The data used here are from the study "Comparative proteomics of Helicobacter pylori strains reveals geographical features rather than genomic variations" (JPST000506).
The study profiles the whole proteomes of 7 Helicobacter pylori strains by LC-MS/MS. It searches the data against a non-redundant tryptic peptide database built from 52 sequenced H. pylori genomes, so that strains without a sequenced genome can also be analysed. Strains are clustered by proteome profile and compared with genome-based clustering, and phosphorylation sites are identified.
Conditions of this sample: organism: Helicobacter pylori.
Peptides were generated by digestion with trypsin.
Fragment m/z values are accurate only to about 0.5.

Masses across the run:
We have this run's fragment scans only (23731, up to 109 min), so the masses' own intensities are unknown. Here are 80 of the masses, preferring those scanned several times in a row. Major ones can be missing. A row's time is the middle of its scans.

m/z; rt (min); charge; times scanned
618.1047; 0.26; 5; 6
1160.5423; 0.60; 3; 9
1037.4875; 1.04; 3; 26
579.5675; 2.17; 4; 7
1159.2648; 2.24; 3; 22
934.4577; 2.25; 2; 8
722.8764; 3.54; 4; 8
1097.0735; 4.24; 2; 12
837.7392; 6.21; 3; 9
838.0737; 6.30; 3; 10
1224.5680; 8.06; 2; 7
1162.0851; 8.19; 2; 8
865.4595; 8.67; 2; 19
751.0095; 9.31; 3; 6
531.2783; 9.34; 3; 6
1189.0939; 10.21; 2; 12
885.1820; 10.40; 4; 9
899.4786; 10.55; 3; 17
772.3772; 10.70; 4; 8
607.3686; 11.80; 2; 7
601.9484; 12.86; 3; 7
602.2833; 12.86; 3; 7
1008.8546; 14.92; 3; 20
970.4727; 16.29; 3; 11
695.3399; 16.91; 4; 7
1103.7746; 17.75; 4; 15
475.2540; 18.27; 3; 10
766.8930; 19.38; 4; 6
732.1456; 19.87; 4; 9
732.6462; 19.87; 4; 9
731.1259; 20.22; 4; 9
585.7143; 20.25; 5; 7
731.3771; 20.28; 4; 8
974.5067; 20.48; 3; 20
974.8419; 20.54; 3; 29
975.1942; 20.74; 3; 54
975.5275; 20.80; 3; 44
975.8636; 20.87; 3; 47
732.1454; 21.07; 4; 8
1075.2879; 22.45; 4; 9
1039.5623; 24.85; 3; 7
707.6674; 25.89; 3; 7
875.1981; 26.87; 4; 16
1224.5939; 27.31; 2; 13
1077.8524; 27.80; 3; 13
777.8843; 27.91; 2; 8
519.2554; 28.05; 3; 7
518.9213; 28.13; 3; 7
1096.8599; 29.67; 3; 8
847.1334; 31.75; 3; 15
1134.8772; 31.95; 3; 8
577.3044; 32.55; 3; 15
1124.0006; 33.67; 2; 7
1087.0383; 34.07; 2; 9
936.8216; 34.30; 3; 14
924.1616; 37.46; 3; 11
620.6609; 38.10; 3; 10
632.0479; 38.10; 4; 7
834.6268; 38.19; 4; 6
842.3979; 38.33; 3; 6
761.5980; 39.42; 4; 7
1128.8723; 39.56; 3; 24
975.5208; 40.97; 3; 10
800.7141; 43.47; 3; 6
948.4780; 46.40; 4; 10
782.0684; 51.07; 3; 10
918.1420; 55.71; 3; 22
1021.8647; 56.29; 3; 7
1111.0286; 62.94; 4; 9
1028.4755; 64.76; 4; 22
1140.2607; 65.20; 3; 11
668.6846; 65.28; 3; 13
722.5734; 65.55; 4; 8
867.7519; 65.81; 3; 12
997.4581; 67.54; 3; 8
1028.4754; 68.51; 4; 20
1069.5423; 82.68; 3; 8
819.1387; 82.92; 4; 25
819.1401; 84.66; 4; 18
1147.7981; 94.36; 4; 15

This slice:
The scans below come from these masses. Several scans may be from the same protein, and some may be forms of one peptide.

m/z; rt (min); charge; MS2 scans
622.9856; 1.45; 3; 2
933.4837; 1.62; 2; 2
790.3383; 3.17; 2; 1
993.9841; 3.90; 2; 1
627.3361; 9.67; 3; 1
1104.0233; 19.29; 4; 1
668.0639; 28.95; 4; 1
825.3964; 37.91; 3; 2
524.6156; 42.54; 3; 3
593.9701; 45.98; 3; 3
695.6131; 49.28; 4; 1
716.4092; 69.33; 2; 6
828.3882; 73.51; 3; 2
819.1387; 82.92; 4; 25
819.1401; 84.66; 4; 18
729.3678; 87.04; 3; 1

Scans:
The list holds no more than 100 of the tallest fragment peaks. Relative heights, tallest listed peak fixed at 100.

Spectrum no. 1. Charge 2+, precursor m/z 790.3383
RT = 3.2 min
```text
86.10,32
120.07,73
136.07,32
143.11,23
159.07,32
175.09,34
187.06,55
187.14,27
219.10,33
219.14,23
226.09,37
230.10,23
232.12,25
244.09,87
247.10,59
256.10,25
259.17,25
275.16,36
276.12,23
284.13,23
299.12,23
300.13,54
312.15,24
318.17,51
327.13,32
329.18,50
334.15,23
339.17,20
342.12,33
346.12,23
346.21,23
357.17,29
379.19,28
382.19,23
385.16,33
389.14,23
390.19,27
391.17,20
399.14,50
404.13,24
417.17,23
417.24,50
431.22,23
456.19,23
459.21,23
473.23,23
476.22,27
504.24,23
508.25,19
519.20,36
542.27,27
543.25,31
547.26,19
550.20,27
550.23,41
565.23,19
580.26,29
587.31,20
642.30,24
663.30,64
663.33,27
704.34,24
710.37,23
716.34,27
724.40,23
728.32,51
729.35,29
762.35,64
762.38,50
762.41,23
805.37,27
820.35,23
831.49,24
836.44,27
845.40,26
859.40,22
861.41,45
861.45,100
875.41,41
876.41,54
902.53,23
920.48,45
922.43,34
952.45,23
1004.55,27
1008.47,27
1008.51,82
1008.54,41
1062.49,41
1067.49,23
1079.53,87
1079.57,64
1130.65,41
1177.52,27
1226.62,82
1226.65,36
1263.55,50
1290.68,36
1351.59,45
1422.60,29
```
ID: ASASSDWFWYFGR (90%)
Source protein: Outer membrane beta-barrel protein HofD (B0X41_07110, A0AB36KAJ1)
Annotated peaks: Imm-F 120.07; y5 728.32; y9 1263.55; y6 875.41; b6 519.20; y1 175.09; Imm-Y 136.07; y5 M+1 729.35; y3 379.19; y4 542.27; y2 232.12; b5 404.13; b3 230.10; b4-H2O 299.12; y5-H2O 710.37

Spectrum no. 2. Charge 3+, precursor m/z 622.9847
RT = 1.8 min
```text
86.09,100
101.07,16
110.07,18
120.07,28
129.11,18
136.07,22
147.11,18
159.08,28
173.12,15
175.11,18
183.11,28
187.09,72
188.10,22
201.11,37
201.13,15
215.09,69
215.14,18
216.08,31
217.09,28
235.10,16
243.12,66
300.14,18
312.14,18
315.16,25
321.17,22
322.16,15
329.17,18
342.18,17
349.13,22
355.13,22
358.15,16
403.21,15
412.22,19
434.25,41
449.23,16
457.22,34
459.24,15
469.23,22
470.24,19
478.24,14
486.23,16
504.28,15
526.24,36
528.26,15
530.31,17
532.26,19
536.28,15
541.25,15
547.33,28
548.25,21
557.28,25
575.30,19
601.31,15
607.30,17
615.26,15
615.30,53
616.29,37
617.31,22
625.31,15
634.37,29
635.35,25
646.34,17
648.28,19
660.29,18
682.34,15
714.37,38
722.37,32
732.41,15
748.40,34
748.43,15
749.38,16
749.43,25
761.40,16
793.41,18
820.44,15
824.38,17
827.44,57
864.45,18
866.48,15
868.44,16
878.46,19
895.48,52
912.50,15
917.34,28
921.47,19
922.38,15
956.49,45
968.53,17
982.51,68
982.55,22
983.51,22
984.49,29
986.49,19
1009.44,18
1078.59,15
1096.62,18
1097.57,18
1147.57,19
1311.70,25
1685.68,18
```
ID: DVLEVSQLSFNSILSSK selected as M+1 (55%); alternatively DVLEVSQ(deam)LSFNSILSSK (20%)
Source protein: Outer membrane efflux protein (HPATCC43504_00042, A0AAD1G2Z6), if the peptide is right
Annotated peaks, taking the likeliest candidate: Imm-L/I 86.09; a2 187.09; b2 215.09; y9 982.51; a6 615.30; y8 895.48; y4 434.25; y7 748.40; b4 457.22; y6 634.37; Imm-F 120.07; y5 547.33; y3 321.17; y8-NH3 878.46; y1-H2O 129.11; y1 147.11; a3 300.14; b12^2 660.29; y5-NH3 530.31; b9^2 486.23; y10-NH3 1078.59; b6-H2O 625.31; a5 528.26; b8-H2O 866.48

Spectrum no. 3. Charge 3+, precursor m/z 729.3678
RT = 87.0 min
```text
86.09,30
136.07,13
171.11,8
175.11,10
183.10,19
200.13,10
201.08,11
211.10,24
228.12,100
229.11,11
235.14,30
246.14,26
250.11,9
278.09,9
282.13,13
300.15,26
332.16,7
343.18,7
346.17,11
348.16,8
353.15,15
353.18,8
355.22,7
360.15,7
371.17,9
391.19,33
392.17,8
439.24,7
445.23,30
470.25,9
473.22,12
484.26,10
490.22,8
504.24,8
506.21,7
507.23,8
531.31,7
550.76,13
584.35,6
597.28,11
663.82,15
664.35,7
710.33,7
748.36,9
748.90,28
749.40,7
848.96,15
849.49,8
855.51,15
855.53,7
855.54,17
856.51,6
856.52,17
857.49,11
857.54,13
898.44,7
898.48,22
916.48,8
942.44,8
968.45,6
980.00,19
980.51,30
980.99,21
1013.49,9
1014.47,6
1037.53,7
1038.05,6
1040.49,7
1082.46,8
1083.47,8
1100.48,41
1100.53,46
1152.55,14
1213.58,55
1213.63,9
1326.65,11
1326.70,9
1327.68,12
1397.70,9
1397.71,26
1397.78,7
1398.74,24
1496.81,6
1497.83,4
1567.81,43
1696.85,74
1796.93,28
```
ID: LNYVEAVALISAH(cam)IMEEAR (65%); alternatively LNYVEAVALISAHIM(cam)EEAR (5%)
The doubt is over which residue is modified.
Source protein: Urease subunit alpha (ureA, P14916), if the peptide is right
Annotated peaks, taking the likeliest candidate: b2 228.12; y15 1696.85; y10 1213.58; y9 1100.53; y14 1567.81; b3 391.19; Imm-L/I 86.09; y13^2 748.90; y2 246.14; y12 1397.71; b2-NH3 211.10; y16^2 898.48; y17^2 980.00; y11^2 663.82; y15^2 848.96; y9^2 550.76; Imm-Y 136.07; b4-NH3 473.22; y11 1326.65; a2 200.13; y1 175.11; y6 748.36; y8 1013.49; b4 490.22; y7 942.44; y8^2 507.23; b3 M+1 392.17; y4 504.24; y9-H2O 1082.46; y8 M+1 1014.47; y13 1496.81; y13 M+1 1497.83

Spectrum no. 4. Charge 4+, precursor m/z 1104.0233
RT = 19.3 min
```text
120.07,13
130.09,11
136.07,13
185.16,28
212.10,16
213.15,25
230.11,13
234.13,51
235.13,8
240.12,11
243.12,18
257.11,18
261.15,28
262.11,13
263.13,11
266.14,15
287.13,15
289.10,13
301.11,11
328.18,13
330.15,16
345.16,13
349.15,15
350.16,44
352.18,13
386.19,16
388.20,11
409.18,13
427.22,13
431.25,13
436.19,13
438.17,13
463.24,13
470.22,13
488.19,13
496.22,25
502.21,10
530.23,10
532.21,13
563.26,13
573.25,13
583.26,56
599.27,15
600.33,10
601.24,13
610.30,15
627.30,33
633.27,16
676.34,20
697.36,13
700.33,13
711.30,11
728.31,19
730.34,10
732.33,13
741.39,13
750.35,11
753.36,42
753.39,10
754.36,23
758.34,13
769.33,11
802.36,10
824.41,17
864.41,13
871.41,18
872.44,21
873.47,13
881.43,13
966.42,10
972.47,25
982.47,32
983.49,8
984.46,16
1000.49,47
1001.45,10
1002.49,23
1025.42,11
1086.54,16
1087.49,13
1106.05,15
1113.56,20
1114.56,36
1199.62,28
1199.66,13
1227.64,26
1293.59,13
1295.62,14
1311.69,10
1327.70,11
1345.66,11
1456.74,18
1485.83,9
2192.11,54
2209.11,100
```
ID: no confident match

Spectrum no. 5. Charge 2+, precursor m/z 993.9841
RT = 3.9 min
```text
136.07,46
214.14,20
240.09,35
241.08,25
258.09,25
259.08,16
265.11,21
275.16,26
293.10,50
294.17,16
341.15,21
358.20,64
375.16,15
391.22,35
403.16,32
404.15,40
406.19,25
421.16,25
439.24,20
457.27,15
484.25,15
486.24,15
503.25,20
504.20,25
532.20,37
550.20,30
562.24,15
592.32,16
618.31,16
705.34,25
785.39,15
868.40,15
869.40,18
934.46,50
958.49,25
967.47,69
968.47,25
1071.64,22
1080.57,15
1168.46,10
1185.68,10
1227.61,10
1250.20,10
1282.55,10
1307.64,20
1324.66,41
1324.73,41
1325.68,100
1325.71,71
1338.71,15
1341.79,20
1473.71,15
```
ID: EQYEIPFIVYANEPFK (99%)
Source protein: Phosphoethanolamine--lipid A transferase EptA (eptA, A0ABD7CAC5)
Annotated peaks: y8 967.47; Imm-Y 136.07; y11 1324.66; b3-NH3 404.15; b4-H2O 532.20; b2-H2O 240.09; y3 391.22; b3-H2O 403.16; b4 550.20; y8 M+1 968.47; b2 258.09; b3 421.16; y6 705.34; y4-NH3 503.25; y11-NH3 1307.64; y2 294.17; y8^2 484.25; y9 1080.57; y7 868.40; y10 1227.61; b10 1282.55

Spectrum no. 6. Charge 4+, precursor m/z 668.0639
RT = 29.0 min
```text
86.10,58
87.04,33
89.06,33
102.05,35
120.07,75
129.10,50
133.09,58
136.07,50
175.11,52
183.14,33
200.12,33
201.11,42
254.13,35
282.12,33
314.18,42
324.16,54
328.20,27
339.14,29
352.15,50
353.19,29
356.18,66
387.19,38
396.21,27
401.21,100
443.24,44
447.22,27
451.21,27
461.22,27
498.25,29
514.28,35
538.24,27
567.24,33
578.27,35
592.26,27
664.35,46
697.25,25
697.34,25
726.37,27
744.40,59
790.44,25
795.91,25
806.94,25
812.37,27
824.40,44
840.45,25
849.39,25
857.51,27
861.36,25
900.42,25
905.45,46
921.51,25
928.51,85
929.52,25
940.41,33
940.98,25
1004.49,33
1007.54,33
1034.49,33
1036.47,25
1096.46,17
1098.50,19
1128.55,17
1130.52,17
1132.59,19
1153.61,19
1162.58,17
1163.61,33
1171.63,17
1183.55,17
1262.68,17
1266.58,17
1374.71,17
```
ID: SLELFAETMGSLN(deam)LKEDEFLPER (80%); alternatively SLELFAETMGSLNLKEDEFLPER selected as M+1 (5%)
A deamidated peptide is hard to tell from a heavier isotope of the unmodified one.
Source protein: Zinc protease PqqE (pqqE, O25656)
Annotated peaks, taking the likeliest candidate: y3 401.21; Imm-F 120.07; Imm-L/I 86.10; y1 175.11; y7 905.45; b4 443.24; y14^2 824.40; b2 201.11; y4 514.28; y16^2 or b17^2 940.41; y8 1034.49; b2-H2O 183.14; y13^2 795.91; y6 or b7 790.44; y9 1162.58; b21^2 1183.55

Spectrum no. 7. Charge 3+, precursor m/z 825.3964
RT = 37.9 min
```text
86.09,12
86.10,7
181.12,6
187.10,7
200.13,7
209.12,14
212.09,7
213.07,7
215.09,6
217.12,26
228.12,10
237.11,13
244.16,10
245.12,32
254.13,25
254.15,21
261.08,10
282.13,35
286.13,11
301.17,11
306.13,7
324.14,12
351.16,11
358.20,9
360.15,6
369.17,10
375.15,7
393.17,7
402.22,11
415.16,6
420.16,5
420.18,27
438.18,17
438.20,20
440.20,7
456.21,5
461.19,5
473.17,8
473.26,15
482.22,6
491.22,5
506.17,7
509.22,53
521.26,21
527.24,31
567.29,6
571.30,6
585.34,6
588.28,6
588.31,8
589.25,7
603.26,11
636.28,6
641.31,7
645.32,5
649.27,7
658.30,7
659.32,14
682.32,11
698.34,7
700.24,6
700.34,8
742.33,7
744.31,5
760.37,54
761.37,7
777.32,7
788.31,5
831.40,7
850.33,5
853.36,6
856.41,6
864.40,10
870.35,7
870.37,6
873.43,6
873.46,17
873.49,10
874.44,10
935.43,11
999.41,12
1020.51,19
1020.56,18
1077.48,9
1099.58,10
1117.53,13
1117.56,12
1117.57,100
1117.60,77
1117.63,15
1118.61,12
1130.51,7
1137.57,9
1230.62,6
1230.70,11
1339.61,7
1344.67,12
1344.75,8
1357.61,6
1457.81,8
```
ID: unassigned

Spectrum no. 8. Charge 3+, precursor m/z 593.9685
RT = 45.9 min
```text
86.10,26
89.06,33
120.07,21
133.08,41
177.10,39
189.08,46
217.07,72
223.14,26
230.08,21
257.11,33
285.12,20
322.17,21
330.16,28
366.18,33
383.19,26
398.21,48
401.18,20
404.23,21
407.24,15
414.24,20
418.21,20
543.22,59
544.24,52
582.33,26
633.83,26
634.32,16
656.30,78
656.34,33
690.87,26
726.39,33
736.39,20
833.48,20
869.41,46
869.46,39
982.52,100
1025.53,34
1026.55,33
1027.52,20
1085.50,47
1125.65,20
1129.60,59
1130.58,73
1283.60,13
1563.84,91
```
ID: SELALHFLGGVLC(cam)HAR (99%)
Source protein: a variant or close relative of Glutamine synthetase (glnA, P94845)
Annotated peaks: y9 982.52; y14 1563.84; y5 656.30; b2 217.07; y4 543.22; y10 1129.60; a2 189.08; y8 869.41; b10 1025.53; y3-NH3 366.18; y13^2 726.39; b3 330.16; Imm-L/I 86.10; y3 383.19; y11^2 633.83; Imm-F 120.07; b4 401.18

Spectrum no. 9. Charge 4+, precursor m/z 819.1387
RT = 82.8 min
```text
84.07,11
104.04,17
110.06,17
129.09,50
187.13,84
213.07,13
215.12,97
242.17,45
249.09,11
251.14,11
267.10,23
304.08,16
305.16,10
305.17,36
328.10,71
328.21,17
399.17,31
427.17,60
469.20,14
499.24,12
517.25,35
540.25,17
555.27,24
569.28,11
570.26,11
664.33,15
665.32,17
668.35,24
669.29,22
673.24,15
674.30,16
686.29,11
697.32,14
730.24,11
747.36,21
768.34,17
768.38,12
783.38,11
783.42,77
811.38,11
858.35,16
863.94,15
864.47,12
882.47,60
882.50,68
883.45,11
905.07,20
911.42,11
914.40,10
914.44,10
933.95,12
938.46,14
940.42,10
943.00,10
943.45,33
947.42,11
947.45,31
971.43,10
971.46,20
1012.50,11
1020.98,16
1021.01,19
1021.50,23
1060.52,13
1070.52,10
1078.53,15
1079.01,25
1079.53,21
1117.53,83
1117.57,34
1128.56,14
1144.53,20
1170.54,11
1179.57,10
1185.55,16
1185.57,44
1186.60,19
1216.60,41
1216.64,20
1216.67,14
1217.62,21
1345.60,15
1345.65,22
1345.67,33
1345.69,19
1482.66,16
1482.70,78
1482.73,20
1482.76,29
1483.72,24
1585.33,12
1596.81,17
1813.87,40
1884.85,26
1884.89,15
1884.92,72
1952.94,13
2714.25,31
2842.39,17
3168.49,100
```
ID: TLLKPDDVMDGVASMIH(cam)EVGIEAMFPDGTK (15%); alternatively TLLKPDDVMDGVASM(cam)IHEVGIEAMFPDGTK (10%); alternatively TLLKPDDVMDGVASMIHEVGIEAM(cam)FPDGTK (5%)
The doubt is over which residue is modified.
Source protein: Urease subunit alpha (ureA, P14916), if the peptide is right
Annotated peaks, taking the likeliest candidate: b2 215.12; a2 187.13; b7 783.42; b3 328.10; b8 882.50; y1-H2O 129.09; b11 1185.57; y3 305.17; y5 517.25; b6 668.35; y10^2 555.27; b11 M+1 1186.60; Imm-M 104.04; y6 664.33; b10 1128.56; y13^2 or y19^3 697.32; y5-H2O 499.24; b8-H2O 864.47; b8 M+1 883.45; y26^3 940.42

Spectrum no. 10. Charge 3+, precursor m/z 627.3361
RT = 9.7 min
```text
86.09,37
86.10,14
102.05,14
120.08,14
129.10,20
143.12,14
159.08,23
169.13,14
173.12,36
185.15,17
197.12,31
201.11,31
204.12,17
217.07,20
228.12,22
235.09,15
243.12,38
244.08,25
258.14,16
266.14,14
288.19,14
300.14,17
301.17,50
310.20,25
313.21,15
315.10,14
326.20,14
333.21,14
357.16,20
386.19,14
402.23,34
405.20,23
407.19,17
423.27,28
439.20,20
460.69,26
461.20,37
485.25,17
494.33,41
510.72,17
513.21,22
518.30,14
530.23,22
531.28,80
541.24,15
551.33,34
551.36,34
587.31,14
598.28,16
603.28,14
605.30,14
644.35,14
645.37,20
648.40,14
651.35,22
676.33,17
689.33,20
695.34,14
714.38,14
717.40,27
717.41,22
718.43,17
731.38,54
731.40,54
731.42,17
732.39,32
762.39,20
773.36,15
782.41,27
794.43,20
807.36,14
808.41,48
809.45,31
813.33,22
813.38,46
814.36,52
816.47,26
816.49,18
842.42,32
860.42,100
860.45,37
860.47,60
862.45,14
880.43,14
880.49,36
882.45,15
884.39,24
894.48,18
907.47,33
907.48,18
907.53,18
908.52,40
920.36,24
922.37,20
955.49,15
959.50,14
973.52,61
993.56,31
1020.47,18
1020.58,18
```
ID: PVLIAGPC(cam)VIESLENLR (90%)
Source protein: a variant or close relative of 2-dehydro-3-deoxyphosphooctonate aldolase (kdsA, A0ABD7CB21)
Annotated peaks: y7 860.42; y4 531.28; y8 973.52; y6 731.38; b8 808.41; b5 494.33; Imm-L/I 86.09; b6 551.33; y3 402.23; b9 907.47; y15^2 842.42; b8 M+1 809.45; b2 197.12; b4 423.27; b3 310.20; b8^2 or b4-H2O 405.20; b10 1020.58; b10^2 510.72; y5 644.35; b7 648.40; y6-NH3 714.38; y2 288.19; a2 169.13

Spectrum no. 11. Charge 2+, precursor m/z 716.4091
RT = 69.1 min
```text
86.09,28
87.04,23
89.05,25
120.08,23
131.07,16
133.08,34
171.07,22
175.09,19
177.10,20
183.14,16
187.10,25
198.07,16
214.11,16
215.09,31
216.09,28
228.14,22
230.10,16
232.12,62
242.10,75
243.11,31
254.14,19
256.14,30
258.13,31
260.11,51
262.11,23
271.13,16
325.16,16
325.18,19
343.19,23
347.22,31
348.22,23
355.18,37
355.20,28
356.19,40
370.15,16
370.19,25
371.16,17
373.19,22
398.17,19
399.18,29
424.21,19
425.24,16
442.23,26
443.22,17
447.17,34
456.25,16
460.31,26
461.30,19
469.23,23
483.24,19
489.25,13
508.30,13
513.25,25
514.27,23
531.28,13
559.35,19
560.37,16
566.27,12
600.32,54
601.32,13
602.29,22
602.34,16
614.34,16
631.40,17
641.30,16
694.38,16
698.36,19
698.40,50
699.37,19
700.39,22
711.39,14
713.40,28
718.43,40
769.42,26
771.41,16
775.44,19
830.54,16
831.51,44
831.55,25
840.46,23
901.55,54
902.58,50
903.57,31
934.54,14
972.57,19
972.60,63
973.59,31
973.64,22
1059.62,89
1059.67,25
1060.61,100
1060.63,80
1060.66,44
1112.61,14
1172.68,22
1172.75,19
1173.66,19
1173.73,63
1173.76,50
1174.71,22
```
ID: none found

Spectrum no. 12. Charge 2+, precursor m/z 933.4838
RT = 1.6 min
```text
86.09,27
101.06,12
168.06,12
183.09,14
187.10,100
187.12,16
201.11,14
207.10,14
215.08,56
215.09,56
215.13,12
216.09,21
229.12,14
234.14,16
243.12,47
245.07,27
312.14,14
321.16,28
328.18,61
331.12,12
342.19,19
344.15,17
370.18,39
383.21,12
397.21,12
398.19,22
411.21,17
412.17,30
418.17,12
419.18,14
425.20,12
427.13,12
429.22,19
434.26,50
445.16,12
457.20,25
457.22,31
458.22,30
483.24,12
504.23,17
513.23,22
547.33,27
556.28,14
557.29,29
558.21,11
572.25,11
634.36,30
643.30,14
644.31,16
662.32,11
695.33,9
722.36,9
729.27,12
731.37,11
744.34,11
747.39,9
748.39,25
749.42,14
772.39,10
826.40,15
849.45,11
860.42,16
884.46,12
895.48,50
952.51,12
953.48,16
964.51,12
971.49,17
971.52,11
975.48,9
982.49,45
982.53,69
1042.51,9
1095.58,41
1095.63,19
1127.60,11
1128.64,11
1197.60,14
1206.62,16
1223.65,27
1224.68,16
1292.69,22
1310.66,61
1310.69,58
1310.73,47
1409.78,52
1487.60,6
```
ID: DVLEVSQLSFNSILSSK (99%)
Source protein: Outer membrane efflux protein (HPATCC43504_00042, A0AAD1G2Z6)
Annotated peaks: a2 187.10; y9 982.53; b3 328.18; y12 1310.66; b2 215.08; y13 1409.78; y8 895.48; y4 434.26; y10 1095.58; b4 457.22; y6 634.36; y3 321.16; Imm-L/I 86.09; y5 547.33; y11 1223.65; y7 748.39; y12-H2O 1292.69; a4 429.22; b9 971.49; y11 M+1 1224.68; y2 234.14; b9-H2O 953.48; y11-NH3 1206.62; y15^2 826.40; b6 643.30; b5 556.28; y7 M+1 749.42; b8 884.46; y9-H2O 964.51; y7-NH3 731.37

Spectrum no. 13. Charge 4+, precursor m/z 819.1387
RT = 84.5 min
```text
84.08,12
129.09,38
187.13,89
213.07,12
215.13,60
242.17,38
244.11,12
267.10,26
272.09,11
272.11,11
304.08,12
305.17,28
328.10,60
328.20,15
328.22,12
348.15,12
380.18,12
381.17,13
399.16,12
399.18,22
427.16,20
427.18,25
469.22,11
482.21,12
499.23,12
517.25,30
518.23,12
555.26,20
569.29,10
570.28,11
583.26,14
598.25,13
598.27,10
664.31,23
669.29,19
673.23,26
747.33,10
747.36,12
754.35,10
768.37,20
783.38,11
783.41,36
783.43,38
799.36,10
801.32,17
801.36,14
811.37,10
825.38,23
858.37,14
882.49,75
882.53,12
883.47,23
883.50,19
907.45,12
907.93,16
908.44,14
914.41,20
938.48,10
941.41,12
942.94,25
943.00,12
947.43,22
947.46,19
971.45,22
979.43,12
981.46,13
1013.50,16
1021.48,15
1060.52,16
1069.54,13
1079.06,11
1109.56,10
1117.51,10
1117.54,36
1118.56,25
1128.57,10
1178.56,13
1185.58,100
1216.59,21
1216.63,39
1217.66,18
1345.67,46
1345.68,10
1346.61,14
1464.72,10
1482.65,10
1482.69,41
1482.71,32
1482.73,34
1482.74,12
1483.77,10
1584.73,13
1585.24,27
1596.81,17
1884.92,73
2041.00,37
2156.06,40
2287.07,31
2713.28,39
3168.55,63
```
ID: TLLKPDDVMDGVASMIH(cam)EVGIEAMFPDGTK (15%); alternatively TLLKPDDVMDGVASM(cam)IHEVGIEAMFPDGTK (10%); alternatively TLLKPDDVMDGVASMIHEVGIEAM(cam)FPDGTK (5%)
The doubt is over which residue is modified.
Source protein: Urease subunit alpha (ureA, P14916), if the peptide is right
Annotated peaks, taking the likeliest candidate: b11 1185.58; a2 187.13; b8 882.49; b2 215.13; b3 328.10; y1-H2O 129.09; b7 783.43; y5 517.25; y3 305.17; y6 664.31; y10^2 555.26; b9 1013.50; y11^2 583.26; b17^2 941.41; y5 M+1 518.23; y16-H2O^2 907.45; y5-H2O 499.23; b10 1128.57; y21^3 or b21-H2O^3 754.35; y27-H2O^2 1464.72

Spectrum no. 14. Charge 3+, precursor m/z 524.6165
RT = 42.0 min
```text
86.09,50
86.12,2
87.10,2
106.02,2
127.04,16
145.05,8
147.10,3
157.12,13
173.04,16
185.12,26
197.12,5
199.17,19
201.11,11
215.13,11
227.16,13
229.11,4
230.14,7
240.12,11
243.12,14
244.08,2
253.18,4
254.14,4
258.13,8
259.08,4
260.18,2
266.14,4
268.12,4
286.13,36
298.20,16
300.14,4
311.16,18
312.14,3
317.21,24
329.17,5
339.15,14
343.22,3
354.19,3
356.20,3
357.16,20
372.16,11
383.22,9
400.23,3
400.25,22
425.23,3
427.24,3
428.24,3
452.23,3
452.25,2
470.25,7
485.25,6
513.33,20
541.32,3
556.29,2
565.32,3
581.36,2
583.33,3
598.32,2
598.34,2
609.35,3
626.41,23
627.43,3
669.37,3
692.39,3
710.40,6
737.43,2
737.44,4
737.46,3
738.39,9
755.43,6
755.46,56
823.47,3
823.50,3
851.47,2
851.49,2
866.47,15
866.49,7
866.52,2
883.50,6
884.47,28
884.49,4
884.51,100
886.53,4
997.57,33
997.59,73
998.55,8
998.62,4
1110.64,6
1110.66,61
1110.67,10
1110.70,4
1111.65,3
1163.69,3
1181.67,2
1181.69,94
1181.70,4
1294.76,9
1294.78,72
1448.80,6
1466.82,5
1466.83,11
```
ID: no peptide assigned

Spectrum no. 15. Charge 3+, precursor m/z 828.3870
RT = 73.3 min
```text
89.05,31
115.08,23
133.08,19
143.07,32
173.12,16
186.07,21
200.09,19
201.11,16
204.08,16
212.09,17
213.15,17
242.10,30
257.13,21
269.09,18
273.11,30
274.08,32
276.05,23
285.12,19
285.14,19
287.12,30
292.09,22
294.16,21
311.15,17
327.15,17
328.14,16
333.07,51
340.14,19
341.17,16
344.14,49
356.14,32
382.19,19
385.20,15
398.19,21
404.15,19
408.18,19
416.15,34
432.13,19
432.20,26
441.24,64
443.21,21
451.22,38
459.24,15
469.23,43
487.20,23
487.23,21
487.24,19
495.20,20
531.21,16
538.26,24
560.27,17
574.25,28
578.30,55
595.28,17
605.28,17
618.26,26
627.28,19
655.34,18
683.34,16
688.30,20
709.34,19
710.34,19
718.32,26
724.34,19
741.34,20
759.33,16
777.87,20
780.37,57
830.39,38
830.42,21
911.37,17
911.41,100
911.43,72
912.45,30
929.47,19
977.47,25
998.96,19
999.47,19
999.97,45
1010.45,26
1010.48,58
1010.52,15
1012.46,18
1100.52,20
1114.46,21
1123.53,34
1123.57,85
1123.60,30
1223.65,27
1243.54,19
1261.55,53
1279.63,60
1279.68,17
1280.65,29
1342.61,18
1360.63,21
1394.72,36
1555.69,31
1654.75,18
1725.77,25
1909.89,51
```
ID: AAGSSLSGQAIC(cam)DGVLVM(ox)ATHFFK (99%)
Source protein: a variant or close relative of D-lactate dehydrogenase (cytochrome) (HGK51_05840, A0ABD7CDB4)
Annotated peaks: y3 441.24; y4 578.30; y17 1909.89; b6-H2O 469.23; b10 830.39; b5-H2O 356.14; b2 143.07; b4 287.12; b7 574.25; b6 487.20; a2 115.08; y2 294.16; b15^2 688.30; b9-H2O 741.34; b3 200.09; y5^2 340.14; y18^2 998.96; b4-H2O 269.09; y4-H2O 560.27; b9 759.33; a6 459.24

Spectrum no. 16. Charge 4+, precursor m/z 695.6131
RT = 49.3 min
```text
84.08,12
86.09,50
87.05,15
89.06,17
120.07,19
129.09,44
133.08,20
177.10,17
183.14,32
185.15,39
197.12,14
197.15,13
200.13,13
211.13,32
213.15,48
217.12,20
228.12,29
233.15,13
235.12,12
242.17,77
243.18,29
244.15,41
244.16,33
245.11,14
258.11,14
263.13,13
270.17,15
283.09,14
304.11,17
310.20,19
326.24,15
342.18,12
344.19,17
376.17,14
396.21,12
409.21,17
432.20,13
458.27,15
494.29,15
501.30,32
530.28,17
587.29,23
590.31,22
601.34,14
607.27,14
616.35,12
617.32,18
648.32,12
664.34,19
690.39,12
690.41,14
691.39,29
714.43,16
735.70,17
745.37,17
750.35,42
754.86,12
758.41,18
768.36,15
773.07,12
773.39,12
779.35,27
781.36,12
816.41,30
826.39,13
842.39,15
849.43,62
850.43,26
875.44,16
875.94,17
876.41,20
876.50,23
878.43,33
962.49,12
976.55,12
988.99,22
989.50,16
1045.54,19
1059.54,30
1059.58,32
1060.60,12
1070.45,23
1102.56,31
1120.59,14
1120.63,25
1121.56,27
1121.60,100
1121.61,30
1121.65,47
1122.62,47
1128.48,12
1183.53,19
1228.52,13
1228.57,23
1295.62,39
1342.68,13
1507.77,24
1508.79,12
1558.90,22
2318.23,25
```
ID: IVLLDESFHPLN(deam)ELVPLVYVEDPK (95%)
Source protein: Alpha-2-macroglobulin (A2M, Q7SIH1, Bos taurus), a common contaminant
Annotated peaks: y7 849.43; Imm-L/I 86.09; b2 213.15; y1-H2O 129.09; y6 750.35; y2 244.15; a2 185.15; y9 1059.58; precursor-H2O^4 691.39; y7 M+1 850.43; y5 587.29; Imm-F 120.07; y13^2 758.41; y9^2 530.28; b3 326.24; b12^2 690.41; y3-NH3 or b6^2 342.18; y8 962.49; b13^2 754.86; y20^3 781.36; y9 M+1 1060.60

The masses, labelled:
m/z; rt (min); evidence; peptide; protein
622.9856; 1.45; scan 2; DVLEVSQLSFNSILSSK selected as M+1 (uncertain); Outer membrane efflux protein (A0AAD1G2Z6), if the peptide is right
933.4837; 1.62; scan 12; DVLEVSQLSFNSILSSK; Outer membrane efflux protein (A0AAD1G2Z6)
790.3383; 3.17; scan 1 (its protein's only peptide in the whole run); ASASSDWFWYFGR; Outer membrane beta-barrel protein HofD (A0AB36KAJ1) (rests on one peptide)
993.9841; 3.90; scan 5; EQYEIPFIVYANEPFK; eptA
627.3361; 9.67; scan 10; PVLIAGPC(cam)VIESLENLR; a variant or close relative of kdsA
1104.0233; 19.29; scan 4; not assigned; -
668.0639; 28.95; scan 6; SLELFAETMGSLN(deam)LKEDEFLPER (uncertain); pqqE
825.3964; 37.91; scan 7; not assigned; -
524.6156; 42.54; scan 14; not assigned; -
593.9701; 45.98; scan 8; SELALHFLGGVLC(cam)HAR; a variant or close relative of glnA
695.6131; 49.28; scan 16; IVLLDESFHPLN(deam)ELVPLVYVEDPK; A2M of Bos taurus, a contaminant
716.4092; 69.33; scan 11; not assigned; -
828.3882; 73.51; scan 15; AAGSSLSGQAIC(cam)DGVLVM(ox)ATHFFK; a variant or close relative of D-lactate dehydrogenase (cytochrome) (A0ABD7CDB4)
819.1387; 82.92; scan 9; TLLKPDDVMDGVASMIH(cam)EVGIEAMFPDGTK (only a guess); ureA, if the peptide is right
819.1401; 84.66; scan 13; TLLKPDDVMDGVASMIH(cam)EVGIEAMFPDGTK (only a guess); ureA, if the peptide is right
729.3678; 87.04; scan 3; LNYVEAVALISAH(cam)IMEEAR (uncertain); ureA, if the peptide is right